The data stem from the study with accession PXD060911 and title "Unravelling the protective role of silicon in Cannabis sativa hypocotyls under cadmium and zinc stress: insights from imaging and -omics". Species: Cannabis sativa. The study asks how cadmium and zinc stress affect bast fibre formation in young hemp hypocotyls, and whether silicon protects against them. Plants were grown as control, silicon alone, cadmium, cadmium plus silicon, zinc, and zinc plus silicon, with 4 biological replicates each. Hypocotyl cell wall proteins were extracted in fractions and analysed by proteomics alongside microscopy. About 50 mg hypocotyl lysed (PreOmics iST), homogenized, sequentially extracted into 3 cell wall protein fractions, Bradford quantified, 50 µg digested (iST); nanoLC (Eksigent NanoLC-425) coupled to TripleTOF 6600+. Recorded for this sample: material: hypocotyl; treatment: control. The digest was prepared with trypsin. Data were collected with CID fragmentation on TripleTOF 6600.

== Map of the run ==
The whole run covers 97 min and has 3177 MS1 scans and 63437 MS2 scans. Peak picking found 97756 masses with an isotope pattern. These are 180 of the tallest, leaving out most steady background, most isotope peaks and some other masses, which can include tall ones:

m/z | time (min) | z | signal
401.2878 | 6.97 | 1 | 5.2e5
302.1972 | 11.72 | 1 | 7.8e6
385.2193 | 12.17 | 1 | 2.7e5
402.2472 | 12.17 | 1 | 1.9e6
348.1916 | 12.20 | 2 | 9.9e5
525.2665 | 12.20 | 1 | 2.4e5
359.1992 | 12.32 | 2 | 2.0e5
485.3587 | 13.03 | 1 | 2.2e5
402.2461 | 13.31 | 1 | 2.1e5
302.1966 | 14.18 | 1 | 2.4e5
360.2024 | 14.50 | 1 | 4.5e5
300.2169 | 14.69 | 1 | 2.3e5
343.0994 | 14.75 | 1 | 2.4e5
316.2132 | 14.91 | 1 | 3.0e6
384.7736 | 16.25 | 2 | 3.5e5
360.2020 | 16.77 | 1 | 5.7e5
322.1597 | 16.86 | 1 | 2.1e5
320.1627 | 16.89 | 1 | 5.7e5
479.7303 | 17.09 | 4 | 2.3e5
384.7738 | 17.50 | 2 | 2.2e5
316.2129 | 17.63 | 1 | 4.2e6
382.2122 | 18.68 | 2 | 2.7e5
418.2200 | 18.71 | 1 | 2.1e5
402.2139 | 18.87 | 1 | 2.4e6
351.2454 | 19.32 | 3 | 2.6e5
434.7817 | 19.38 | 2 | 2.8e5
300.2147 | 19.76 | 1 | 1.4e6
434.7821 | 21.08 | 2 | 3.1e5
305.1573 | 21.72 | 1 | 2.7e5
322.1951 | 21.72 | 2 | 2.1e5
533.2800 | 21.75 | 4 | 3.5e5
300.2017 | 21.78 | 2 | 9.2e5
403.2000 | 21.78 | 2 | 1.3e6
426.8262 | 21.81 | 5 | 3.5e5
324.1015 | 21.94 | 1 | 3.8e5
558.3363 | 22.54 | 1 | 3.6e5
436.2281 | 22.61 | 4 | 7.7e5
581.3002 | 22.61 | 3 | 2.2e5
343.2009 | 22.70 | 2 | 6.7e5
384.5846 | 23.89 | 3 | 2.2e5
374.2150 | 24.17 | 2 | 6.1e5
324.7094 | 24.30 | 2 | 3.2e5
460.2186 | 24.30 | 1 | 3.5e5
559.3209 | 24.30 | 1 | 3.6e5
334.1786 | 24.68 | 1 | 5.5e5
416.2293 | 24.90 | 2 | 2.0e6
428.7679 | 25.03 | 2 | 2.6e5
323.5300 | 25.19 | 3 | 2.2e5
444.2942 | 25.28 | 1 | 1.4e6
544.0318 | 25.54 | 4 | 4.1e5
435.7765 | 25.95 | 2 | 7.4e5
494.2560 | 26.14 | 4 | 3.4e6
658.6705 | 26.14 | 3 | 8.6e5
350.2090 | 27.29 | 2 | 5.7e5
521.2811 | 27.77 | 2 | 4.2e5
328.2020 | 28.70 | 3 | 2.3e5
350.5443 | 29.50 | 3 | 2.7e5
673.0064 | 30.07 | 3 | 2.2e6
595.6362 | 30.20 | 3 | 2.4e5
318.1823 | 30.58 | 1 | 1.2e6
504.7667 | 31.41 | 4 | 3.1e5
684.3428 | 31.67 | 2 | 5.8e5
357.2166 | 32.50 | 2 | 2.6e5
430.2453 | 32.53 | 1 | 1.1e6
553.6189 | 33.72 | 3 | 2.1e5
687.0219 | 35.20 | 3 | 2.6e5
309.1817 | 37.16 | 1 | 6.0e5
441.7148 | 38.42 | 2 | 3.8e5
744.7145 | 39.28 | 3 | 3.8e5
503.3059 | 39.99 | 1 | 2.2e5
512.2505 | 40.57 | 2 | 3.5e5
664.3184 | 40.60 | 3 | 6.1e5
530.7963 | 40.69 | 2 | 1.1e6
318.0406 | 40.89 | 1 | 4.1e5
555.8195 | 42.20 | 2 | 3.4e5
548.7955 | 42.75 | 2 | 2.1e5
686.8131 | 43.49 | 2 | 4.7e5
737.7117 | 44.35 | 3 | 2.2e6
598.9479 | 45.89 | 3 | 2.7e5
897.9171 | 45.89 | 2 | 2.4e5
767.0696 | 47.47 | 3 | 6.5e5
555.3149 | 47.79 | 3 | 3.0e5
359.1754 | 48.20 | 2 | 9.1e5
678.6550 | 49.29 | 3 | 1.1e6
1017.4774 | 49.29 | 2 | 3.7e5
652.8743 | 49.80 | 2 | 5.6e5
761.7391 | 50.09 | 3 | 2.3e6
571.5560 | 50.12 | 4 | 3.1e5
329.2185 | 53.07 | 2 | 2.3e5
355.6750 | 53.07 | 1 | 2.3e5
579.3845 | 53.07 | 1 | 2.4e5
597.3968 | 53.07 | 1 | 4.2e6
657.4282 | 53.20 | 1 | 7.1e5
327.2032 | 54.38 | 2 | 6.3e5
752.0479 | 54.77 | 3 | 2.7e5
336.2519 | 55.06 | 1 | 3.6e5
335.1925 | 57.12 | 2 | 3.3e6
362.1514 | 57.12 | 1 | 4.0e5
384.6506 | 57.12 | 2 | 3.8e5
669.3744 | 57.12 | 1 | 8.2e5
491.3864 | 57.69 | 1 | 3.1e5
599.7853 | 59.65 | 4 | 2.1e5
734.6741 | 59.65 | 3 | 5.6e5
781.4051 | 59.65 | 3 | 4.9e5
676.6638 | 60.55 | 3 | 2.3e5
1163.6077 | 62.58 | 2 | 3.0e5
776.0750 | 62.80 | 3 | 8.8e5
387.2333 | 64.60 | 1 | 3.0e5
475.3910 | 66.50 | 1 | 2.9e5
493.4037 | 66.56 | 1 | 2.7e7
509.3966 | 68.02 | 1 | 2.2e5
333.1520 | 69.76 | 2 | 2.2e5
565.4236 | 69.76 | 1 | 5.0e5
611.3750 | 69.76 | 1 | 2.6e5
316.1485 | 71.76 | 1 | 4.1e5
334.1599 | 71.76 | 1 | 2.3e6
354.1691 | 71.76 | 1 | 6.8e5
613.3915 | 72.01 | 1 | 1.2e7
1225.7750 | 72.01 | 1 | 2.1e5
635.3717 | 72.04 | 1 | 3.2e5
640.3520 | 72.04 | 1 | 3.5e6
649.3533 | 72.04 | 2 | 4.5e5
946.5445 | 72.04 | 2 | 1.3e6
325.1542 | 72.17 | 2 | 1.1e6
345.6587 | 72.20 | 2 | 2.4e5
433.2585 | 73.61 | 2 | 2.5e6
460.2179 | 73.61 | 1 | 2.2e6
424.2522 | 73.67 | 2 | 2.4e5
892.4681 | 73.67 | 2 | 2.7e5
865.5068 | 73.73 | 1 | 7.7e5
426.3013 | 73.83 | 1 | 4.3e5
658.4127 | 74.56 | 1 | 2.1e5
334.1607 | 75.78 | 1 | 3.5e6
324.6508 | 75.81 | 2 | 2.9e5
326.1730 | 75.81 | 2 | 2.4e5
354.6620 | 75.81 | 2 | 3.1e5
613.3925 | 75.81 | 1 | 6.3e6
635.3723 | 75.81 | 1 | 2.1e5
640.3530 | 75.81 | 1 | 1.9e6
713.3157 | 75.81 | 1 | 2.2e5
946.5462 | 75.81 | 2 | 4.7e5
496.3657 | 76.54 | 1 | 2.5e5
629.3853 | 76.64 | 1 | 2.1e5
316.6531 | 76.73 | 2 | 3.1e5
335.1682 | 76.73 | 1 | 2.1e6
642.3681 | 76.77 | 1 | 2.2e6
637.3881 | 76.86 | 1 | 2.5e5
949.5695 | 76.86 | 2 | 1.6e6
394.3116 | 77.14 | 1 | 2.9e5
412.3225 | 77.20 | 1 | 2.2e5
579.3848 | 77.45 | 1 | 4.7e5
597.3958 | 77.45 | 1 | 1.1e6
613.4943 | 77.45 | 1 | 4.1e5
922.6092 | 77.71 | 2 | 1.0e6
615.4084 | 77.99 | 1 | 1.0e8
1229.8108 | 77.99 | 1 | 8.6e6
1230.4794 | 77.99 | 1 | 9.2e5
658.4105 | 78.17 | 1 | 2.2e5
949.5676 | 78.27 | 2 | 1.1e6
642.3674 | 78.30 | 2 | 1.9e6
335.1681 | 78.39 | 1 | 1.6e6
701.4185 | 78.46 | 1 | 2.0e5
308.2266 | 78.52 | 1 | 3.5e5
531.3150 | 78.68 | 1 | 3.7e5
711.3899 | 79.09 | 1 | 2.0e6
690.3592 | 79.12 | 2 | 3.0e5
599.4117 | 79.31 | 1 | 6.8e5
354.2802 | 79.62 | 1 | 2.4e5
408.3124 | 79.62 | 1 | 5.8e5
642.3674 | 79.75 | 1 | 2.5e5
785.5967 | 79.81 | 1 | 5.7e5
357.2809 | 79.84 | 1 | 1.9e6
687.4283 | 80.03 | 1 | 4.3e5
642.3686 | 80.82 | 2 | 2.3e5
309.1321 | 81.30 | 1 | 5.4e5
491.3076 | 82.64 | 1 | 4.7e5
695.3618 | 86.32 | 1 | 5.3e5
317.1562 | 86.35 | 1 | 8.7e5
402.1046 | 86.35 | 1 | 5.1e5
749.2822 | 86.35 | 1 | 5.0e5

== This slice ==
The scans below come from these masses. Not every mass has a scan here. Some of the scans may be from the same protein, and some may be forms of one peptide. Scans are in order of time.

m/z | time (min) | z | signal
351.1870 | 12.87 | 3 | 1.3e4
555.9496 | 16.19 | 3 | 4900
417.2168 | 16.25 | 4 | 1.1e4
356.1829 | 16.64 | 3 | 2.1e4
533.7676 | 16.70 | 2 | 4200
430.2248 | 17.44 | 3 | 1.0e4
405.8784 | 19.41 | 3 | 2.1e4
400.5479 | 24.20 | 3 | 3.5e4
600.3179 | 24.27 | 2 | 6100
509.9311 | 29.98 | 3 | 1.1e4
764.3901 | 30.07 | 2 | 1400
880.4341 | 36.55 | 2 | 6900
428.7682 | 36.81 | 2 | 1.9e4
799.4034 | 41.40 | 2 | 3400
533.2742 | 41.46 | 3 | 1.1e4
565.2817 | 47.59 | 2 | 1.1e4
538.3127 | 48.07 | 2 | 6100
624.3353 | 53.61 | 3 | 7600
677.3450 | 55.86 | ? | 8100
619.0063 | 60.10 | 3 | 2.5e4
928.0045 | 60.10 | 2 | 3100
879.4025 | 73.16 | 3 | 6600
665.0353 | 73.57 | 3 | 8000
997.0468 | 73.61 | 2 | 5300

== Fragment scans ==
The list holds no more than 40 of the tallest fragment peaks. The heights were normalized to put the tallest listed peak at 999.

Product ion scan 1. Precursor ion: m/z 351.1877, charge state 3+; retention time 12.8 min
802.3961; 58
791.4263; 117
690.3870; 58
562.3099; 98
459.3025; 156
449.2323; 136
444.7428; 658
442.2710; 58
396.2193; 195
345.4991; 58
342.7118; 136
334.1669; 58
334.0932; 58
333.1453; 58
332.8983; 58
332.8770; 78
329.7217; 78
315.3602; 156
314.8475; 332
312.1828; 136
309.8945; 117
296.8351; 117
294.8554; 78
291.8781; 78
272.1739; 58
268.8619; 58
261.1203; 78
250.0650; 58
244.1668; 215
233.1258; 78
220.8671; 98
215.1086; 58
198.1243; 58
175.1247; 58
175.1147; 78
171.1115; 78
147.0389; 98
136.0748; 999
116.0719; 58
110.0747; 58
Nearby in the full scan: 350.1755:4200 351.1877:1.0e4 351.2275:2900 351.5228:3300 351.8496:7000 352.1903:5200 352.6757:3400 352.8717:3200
Best match: YPTQLHHR - 98%
Fragment assignments:
- 136.0748: imm Y
- 175.1147: y1
- 233.1258: a2
- 261.1203: b2
- 296.8351: y7^3+
- 312.1828: y2
- 334.1669: a3
- 345.4991: p-NH3^3+
- 396.2193: y6^2+
- 444.7428: y7^2+
- 449.2323: y3
- 562.3099: y4
- 690.3870: y5
- 791.4263: y6

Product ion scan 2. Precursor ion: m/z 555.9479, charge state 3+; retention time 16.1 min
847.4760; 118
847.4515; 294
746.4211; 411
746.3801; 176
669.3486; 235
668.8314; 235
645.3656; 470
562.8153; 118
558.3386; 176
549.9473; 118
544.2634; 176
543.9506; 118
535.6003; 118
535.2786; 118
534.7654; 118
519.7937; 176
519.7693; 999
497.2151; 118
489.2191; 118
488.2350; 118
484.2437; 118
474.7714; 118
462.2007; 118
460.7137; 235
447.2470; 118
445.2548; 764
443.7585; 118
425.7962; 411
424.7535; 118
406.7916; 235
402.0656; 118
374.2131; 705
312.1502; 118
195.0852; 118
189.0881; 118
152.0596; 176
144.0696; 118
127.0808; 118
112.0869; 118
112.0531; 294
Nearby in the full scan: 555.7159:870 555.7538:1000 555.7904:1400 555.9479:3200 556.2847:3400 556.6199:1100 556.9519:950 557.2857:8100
Best match: DTIGHGTHTTSIAAGAR - 99%
Fragment assignments:
- 112.0869: imm R-NH3
- 189.0881: a2
- 195.0852: int. GH
- 312.1502: b3-H2O
- 374.2131: y4
- 445.2548: y5
- 460.7137: b9^2+
- 484.2437: y10-NH3^2+
- 534.7654: y11-NH3^2+
- 549.9473: p-H2O^3+
- 558.3386: y6
- 562.8153: y12-H2O^2+
- 645.3656: y7
- 668.8314: y14^2+
- 746.3801: b16^2+
- 746.4211: y8
- 847.4515: y9

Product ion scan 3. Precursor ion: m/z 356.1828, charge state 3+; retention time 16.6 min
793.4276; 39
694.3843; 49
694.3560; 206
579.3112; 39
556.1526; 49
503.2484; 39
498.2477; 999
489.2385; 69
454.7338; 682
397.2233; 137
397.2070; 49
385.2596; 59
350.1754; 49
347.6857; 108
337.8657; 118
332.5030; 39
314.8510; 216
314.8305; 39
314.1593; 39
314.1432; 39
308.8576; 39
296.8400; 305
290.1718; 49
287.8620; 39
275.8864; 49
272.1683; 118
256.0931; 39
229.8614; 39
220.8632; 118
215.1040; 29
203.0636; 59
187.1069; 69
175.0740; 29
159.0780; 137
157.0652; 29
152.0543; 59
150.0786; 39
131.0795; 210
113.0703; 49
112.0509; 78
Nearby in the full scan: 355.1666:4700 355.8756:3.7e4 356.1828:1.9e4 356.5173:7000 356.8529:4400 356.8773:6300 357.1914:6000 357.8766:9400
Best match: ASDVDGHLPR - 99%
Fragment assignments:
- 131.0795: a2
- 159.0780: b2
- 175.0740: int. SD-CO
- 187.1069: int. DV-CO
- 203.0636: int. SD
- 215.1040: int. DV
- 256.0931: b3-H2O
- 272.1683: y2
- 290.1718: y5^2+
- 332.5030: y9^3+
- 347.6857: y6^2+
- 350.1754: p-H2O^3+
- 385.2596: y3
- 397.2233: y7^2+
- 454.7338: y8^2+
- 489.2385: y9-H2O^2+
- 498.2477: y9^2+
- 694.3560: y6
- 793.4276: y7

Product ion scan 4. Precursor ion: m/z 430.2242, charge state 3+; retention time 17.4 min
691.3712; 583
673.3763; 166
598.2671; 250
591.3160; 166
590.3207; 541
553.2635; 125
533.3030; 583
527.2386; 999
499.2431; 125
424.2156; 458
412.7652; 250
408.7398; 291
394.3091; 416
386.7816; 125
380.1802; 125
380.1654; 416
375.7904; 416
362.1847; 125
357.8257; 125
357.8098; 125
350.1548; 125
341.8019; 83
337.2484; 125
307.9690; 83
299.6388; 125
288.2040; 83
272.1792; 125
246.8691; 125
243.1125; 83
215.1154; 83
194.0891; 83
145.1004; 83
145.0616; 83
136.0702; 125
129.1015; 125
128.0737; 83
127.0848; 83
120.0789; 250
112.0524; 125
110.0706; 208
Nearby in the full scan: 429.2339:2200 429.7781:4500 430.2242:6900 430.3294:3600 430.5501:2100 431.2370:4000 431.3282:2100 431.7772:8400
Best match: HGANFATGGSTIR - 95%
Fragment assignments:
- 110.0706: imm H
- 120.0789: imm F
- 145.0616: int. GS
- 243.1125: int. GAN
- 288.2040: y2
- 299.6388: b6^2+
- 350.1548: b7^2+
- 380.1654: b4
- 424.2156: p-H2O^3+
- 499.2431: a5
- 527.2386: b5
- 533.3030: y5
- 590.3207: y6
- 591.3160: y6 isotope
- 598.2671: b6
- 691.3712: y7

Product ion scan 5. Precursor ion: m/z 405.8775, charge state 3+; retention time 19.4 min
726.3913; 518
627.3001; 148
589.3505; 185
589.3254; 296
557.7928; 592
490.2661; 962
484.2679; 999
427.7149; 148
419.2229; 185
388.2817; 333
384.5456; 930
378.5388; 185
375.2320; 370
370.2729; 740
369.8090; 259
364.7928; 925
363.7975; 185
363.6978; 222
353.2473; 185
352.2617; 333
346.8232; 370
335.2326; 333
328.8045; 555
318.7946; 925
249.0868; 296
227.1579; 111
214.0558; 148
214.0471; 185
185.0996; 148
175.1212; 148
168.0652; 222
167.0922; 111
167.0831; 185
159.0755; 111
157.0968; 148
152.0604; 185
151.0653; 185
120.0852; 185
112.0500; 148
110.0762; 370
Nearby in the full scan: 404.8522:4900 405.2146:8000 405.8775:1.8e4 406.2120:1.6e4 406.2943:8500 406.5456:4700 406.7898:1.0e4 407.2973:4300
Best match: TM[Oxidation]IQHVDLSR - 99%
Fragment assignments:
- 175.1212: y1
- 249.0868: b2
- 363.6978: b6^2+
- 375.2320: y3
- 384.5456: p-CH4SO^3+
- 419.2229: y7-NH3^2+
- 427.7149: y7^2+
- 484.2679: y8^2+
- 490.2661: y4
- 557.7928: y9^2+
- 589.3254: y5
- 627.3001: b5
- 726.3913: y6

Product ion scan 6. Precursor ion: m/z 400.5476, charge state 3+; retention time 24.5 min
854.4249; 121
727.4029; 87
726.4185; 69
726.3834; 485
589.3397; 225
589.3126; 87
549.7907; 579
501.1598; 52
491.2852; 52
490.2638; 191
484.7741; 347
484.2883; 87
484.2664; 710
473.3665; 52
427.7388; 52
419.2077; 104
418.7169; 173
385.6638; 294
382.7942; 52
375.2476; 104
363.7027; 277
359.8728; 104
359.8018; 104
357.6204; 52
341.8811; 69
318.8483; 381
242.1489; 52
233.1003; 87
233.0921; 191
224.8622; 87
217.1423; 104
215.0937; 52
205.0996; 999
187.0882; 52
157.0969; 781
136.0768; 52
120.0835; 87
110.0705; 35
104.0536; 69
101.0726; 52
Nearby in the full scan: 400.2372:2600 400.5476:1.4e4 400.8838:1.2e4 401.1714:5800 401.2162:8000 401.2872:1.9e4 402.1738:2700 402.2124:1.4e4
Compared with scan 5, the neutral mass is about 15.99 Da lighter. Recurring here: scan 5's y4, y5, y6 and y8^2+. Shifted by that mass, divided by the ion's charge: that scan's b2 to 233.0921, y9^2+ to 549.7907.
Best match: TMIQHVDLSR - 99%
Fragment assignments:
- 101.0726: imm Q
- 104.0536: imm M
- 110.0705: imm H
- 205.0996: a2
- 233.0921: b2
- 242.1489: int. IQ
- 363.7027: y6^2+
- 375.2476: y3
- 418.7169: y7-H2O^2+
- 419.2077: y7-NH3^2+
- 427.7388: y7^2+
- 484.2664: y8^2+
- 484.7741: y8^2+ isotope
- 490.2638: y4
- 549.7907: y9^2+
- 589.3397: y5
- 726.3834: y6
- 854.4249: y7

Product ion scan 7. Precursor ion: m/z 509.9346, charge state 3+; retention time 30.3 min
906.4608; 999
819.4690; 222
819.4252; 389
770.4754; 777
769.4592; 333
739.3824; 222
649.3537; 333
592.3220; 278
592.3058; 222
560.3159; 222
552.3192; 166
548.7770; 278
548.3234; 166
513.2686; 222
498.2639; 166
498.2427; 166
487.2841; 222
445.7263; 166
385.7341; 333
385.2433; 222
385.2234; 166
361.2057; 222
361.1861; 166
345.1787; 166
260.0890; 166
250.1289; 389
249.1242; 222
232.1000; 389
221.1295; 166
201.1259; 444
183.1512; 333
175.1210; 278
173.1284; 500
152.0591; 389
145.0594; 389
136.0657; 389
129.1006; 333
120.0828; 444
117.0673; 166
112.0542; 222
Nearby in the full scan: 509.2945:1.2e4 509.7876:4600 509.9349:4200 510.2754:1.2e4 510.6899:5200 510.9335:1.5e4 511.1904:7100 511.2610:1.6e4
Best match: SGSLSAASQQIHWR - 99%
Fragment assignments:
- 117.0673: a2
- 145.0594: b2
- 175.1210: y1
- 232.1000: b3
- 345.1787: b4
- 361.2057: y2
- 498.2639: y3
- 513.2686: y8^2+
- 548.7770: y9^2+
- 592.3058: y10^2+
- 739.3824: y5

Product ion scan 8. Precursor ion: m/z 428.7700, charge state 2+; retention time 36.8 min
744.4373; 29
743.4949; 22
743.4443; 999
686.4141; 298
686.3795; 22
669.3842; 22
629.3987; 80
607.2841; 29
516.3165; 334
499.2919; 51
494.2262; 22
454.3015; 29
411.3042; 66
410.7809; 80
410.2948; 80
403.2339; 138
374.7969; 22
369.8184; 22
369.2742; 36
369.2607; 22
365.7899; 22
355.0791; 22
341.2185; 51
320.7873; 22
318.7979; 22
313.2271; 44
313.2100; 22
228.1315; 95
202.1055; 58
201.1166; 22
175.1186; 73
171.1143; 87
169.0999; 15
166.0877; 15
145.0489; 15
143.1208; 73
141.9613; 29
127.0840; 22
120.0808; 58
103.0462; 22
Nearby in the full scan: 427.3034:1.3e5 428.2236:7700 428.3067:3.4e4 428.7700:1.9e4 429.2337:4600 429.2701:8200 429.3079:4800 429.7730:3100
Best match: LGGLLLDR - 99%
Fragment assignments:
- 143.1208: a2
- 171.1143: b2
- 175.1186: y1
- 228.1315: b3
- 313.2271: a4
- 341.2185: b4
- 403.2339: y3
- 454.3015: b5
- 499.2919: y4-NH3
- 516.3165: y4
- 629.3987: y5
- 669.3842: y6-NH3
- 686.4141: y6
- 743.4443: y7
- 744.4373: y7 isotope

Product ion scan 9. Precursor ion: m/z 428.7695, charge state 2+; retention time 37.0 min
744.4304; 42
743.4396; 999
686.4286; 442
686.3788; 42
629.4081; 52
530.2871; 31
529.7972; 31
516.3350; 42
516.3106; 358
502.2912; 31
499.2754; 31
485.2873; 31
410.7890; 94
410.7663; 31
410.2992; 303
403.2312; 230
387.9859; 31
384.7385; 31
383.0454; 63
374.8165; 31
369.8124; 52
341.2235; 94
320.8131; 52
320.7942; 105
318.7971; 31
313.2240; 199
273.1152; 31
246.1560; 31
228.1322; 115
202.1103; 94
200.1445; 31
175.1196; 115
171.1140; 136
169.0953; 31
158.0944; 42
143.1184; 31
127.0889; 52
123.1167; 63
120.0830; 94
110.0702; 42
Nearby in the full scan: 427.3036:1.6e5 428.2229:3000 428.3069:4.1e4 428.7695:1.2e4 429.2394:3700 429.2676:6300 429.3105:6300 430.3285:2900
The same precursor as scan 8 and at about the same time. Recurring here: scan 8's b3, b4, y1, y3, y4, y5, y6 and y7.
Best match: LGGLLLDR - 99%
Fragment assignments:
- 143.1184: a2
- 158.0944: y1-NH3
- 171.1140: b2
- 175.1196: y1
- 200.1445: a3
- 228.1322: b3
- 273.1152: y2-NH3
- 313.2240: a4
- 341.2235: b4
- 403.2312: y3
- 499.2754: y4-NH3
- 516.3106: y4
- 629.4081: y5
- 686.4286: y6
- 743.4396: y7
- 744.4304: y7 isotope

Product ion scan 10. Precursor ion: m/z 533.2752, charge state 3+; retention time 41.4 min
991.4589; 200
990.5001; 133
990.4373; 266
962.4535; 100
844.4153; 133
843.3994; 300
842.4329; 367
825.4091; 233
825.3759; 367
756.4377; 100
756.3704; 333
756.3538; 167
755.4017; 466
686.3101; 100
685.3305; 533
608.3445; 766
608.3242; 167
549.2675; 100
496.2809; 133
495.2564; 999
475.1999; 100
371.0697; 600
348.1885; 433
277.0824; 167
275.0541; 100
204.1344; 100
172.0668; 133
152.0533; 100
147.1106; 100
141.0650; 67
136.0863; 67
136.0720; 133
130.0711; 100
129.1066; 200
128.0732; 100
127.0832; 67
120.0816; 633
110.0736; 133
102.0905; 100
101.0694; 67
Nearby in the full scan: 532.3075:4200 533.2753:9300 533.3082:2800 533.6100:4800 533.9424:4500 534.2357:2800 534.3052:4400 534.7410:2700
Best match: NRLEGDASFLFGSGK - 99%
Fragment assignments:
- 120.0816: imm F
- 147.1106: y1
- 204.1344: y2
- 348.1885: y4
- 495.2564: y5
- 608.3445: y6
- 685.3305: b6
- 755.4017: y7
- 756.3704: b7
- 825.3759: b8-H2O
- 825.4091: y8-NH3
- 842.4329: y8
- 843.3994: b8
- 844.4153: b8 isotope
- 990.4373: b9

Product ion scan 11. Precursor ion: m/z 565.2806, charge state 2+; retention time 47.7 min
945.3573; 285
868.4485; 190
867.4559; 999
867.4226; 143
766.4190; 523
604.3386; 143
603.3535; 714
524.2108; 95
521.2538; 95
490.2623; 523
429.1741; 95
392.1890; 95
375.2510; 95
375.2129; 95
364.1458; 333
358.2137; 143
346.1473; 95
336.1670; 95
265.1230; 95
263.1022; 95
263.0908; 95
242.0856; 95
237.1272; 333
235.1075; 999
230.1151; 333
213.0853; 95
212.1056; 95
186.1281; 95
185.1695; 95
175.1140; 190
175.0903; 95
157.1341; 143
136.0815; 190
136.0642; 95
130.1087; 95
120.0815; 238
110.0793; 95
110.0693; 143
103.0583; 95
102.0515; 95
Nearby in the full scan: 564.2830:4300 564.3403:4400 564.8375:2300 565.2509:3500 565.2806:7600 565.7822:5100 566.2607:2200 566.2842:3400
Best match: DFTYIDLSR - 99%
Fragment assignments:
- 120.0815: imm F
- 175.1140: y1
- 235.1075: a2
- 237.1272: y4-NH3^2+
- 263.1022: b2
- 265.1230: int. TY
- 336.1670: a3
- 346.1473: b3-H2O
- 358.2137: y3-NH3
- 364.1458: b3
- 490.2623: y4
- 603.3535: y5
- 766.4190: y6
- 867.4559: y7
- 868.4485: y7 isotope

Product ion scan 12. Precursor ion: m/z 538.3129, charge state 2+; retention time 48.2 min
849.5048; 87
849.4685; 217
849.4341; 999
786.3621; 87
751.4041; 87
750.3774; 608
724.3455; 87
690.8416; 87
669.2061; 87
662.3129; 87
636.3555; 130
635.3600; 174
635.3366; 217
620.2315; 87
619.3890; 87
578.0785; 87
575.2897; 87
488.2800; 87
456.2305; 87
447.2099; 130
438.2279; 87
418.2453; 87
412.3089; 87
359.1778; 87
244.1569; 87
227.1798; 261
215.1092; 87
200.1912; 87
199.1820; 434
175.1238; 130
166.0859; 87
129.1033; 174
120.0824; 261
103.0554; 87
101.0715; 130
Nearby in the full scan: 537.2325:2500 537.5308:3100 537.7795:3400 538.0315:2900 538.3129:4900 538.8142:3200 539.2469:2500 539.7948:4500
Best match: LIVDFIAER - 90%
Fragment assignments:
- 120.0824: imm F
- 175.1238: y1
- 199.1820: a2
- 227.1798: b2
- 488.2800: y4
- 635.3600: y5
- 636.3555: y5 isotope
- 750.3774: y6
- 849.4341: y7

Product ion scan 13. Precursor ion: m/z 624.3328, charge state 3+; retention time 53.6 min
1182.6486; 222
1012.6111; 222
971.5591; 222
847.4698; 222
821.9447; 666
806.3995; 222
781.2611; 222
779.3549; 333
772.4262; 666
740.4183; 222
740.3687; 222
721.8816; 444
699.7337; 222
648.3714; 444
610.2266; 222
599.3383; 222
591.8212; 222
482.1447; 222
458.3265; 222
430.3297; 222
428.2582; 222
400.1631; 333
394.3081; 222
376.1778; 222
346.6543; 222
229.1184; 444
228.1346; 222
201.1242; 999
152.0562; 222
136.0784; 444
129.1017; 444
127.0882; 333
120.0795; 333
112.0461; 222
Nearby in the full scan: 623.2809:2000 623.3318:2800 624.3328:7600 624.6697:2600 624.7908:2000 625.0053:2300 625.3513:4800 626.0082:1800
Best match: DLVTM[Oxidation]LGGPHYNVLLGR - 90%
Fragment assignments:
- 136.0784: imm Y
- 201.1242: a2
- 228.1346: int. LGG
- 229.1184: b2
- 458.3265: y4
- 591.8212: y11^2+
- 648.3714: y12^2+
- 721.8816: y13^2+
- 740.4183: y14-CH4SO^2+
- 772.4262: y14^2+
- 821.9447: y15^2+
- 971.5591: y8
- 1182.6486: y11

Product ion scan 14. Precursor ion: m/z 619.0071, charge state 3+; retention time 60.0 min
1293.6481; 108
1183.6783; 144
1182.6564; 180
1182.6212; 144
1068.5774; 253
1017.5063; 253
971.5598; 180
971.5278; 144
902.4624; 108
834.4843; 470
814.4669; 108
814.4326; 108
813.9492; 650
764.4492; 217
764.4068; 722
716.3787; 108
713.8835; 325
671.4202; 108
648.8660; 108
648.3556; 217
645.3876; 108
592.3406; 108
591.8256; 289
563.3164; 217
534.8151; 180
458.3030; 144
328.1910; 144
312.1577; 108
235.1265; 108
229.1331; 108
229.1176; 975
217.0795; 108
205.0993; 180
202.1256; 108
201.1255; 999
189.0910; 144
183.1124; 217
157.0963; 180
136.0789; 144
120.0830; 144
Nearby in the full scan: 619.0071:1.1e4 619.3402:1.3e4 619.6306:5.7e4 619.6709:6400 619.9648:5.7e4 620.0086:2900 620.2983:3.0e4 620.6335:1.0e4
Relative to scan 13, the neutral mass is about 15.98 Da lighter. Shared peaks include that scan's b2, y11^2+ and y12^2+. Shifted by that mass, divided by the ion's charge: that scan's y13^2+ to 713.8835, y15^2+ to 813.9492.
Best match: DLVTMLGGPHYNVLLGR - 99%
Fragment assignments:
- 201.1255: a2
- 202.1256: a2 isotope
- 229.1176: b2
- 328.1910: b3
- 458.3030: y4
- 534.8151: y9^2+
- 563.3164: y10^2+
- 591.8256: y11^2+
- 648.3556: y12^2+
- 648.8660: y12^2+ isotope
- 671.4202: y6
- 713.8835: y13^2+
- 764.4068: y14^2+
- 813.9492: y15^2+
- 834.4843: y7
- 971.5278: y8
- 1068.5774: y9
- 1182.6212: y11

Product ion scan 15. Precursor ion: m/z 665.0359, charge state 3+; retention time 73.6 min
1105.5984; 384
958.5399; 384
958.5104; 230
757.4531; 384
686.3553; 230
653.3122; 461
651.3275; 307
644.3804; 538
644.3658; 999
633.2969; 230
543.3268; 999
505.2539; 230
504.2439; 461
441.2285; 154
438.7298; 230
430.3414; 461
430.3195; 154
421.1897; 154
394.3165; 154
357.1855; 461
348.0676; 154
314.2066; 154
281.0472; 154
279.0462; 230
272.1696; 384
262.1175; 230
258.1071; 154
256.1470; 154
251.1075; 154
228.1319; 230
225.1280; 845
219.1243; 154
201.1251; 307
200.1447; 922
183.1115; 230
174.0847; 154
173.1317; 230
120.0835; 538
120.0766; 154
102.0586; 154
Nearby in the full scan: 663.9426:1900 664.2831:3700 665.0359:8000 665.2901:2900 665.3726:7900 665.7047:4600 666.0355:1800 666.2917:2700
Best match: NLEFISLAFNSLTGTIPR - 99%
Fragment assignments:
- 120.0835: imm F
- 173.1317: int. IS-CO
- 183.1115: int. IS-H2O
- 200.1447: a2
- 201.1251: int. IS
- 228.1319: b2
- 262.1175: int. FN
- 272.1696: y2
- 314.2066: int. ISL
- 357.1855: b3
- 504.2439: b4
- 505.2539: b4 isotope
- 543.3268: y5
- 644.3658: y6
- 686.3553: b6-H2O
- 757.4531: y7
- 958.5399: y9
- 1105.5984: y10

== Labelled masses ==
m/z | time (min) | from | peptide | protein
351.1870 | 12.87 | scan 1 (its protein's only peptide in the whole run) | YPTQLHHR | Endoglucanase (A0A7J6I9Z8) (rests on one peptide)
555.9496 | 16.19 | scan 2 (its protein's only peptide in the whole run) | DTIGHGTHTTSIAAGAR | Uncharacterized protein (A0A803NWG1) (rests on one peptide)
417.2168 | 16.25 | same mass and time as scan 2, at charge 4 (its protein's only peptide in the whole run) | DTIGHGTHTTSIAAGAR | Uncharacterized protein (A0A803NWG1) (rests on one peptide)
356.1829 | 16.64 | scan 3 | ASDVDGHLPR | Peroxidase (A0A803RBH0)
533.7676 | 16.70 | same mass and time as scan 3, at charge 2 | ASDVDGHLPR | Peroxidase (A0A803RBH0)
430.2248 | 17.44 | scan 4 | HGANFATGGSTIR | GDSL esterase/lipase (A0A7J6FUB8)
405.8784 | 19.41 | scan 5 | TM[Oxidation]IQHVDLSR | Leucine-rich repeat-containing N-terminal plant-type domain-containing protein (A0A803QP82)
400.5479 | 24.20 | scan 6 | TMIQHVDLSR | Leucine-rich repeat-containing N-terminal plant-type domain-containing protein (A0A803QP82)
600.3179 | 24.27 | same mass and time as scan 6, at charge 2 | TMIQHVDLSR | Leucine-rich repeat-containing N-terminal plant-type domain-containing protein (A0A803QP82)
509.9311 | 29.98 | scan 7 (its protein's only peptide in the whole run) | SGSLSAASQQIHWR | Endoglucanase (A0A7J6EWY7) (rests on one peptide)
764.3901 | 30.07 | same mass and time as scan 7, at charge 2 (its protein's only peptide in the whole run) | SGSLSAASQQIHWR | Endoglucanase (A0A7J6EWY7) (rests on one peptide)
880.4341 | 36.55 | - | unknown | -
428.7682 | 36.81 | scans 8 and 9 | LGGLLLDR | a variant or close relative of Leucine-rich repeat-containing N-terminal plant-type domain-containing protein (A0A803QP82)
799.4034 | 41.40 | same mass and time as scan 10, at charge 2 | NRLEGDASFLFGSGK | a variant or close relative of Leucine-rich repeat-containing N-terminal plant-type domain-containing protein (A0A803QP82)
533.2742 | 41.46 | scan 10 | NRLEGDASFLFGSGK | a variant or close relative of Leucine-rich repeat-containing N-terminal plant-type domain-containing protein (A0A803QP82)
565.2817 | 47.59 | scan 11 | DFTYIDLSR | Leucine-rich repeat-containing N-terminal plant-type domain-containing protein (A0A803QP82)
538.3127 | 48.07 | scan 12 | LIVDFIAER | GDSL esterase/lipase (A0A7J6FUB8)
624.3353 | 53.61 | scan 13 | DLVTM[Oxidation]LGGPHYNVLLGR | Peroxidase (A0A803RBH0)
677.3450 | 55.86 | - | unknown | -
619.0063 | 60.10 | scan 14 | DLVTMLGGPHYNVLLGR | Peroxidase (A0A803RBH0)
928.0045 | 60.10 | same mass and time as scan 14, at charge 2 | DLVTMLGGPHYNVLLGR | Peroxidase (A0A803RBH0)
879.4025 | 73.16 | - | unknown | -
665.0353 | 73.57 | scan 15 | NLEFISLAFNSLTGTIPR | Leucine-rich repeat-containing N-terminal plant-type domain-containing protein (A0A803QP82)
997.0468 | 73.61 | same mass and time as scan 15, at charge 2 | NLEFISLAFNSLTGTIPR | Leucine-rich repeat-containing N-terminal plant-type domain-containing protein (A0A803QP82)

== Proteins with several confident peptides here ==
- Scans 3, 13 and 14: 2 peptides of Peroxidase (LOC115699599, A0A803RBH0). These scans cover residues 137-153 and 161-170 of its 333 residues.
- Scans 4 and 12: 2 peptides of GDSL esterase/lipase (G4B88_007312, A0A7J6FUB8). These scans cover residues 110-122 and 839-847 of its 1146 residues.
- Scans 5, 6, 8, 9, 10, 11 and 15: 5 peptides of Leucine-rich repeat-containing N-terminal plant-type domain-containing protein (LOC115699588, A0A803QP82) or of its close relatives.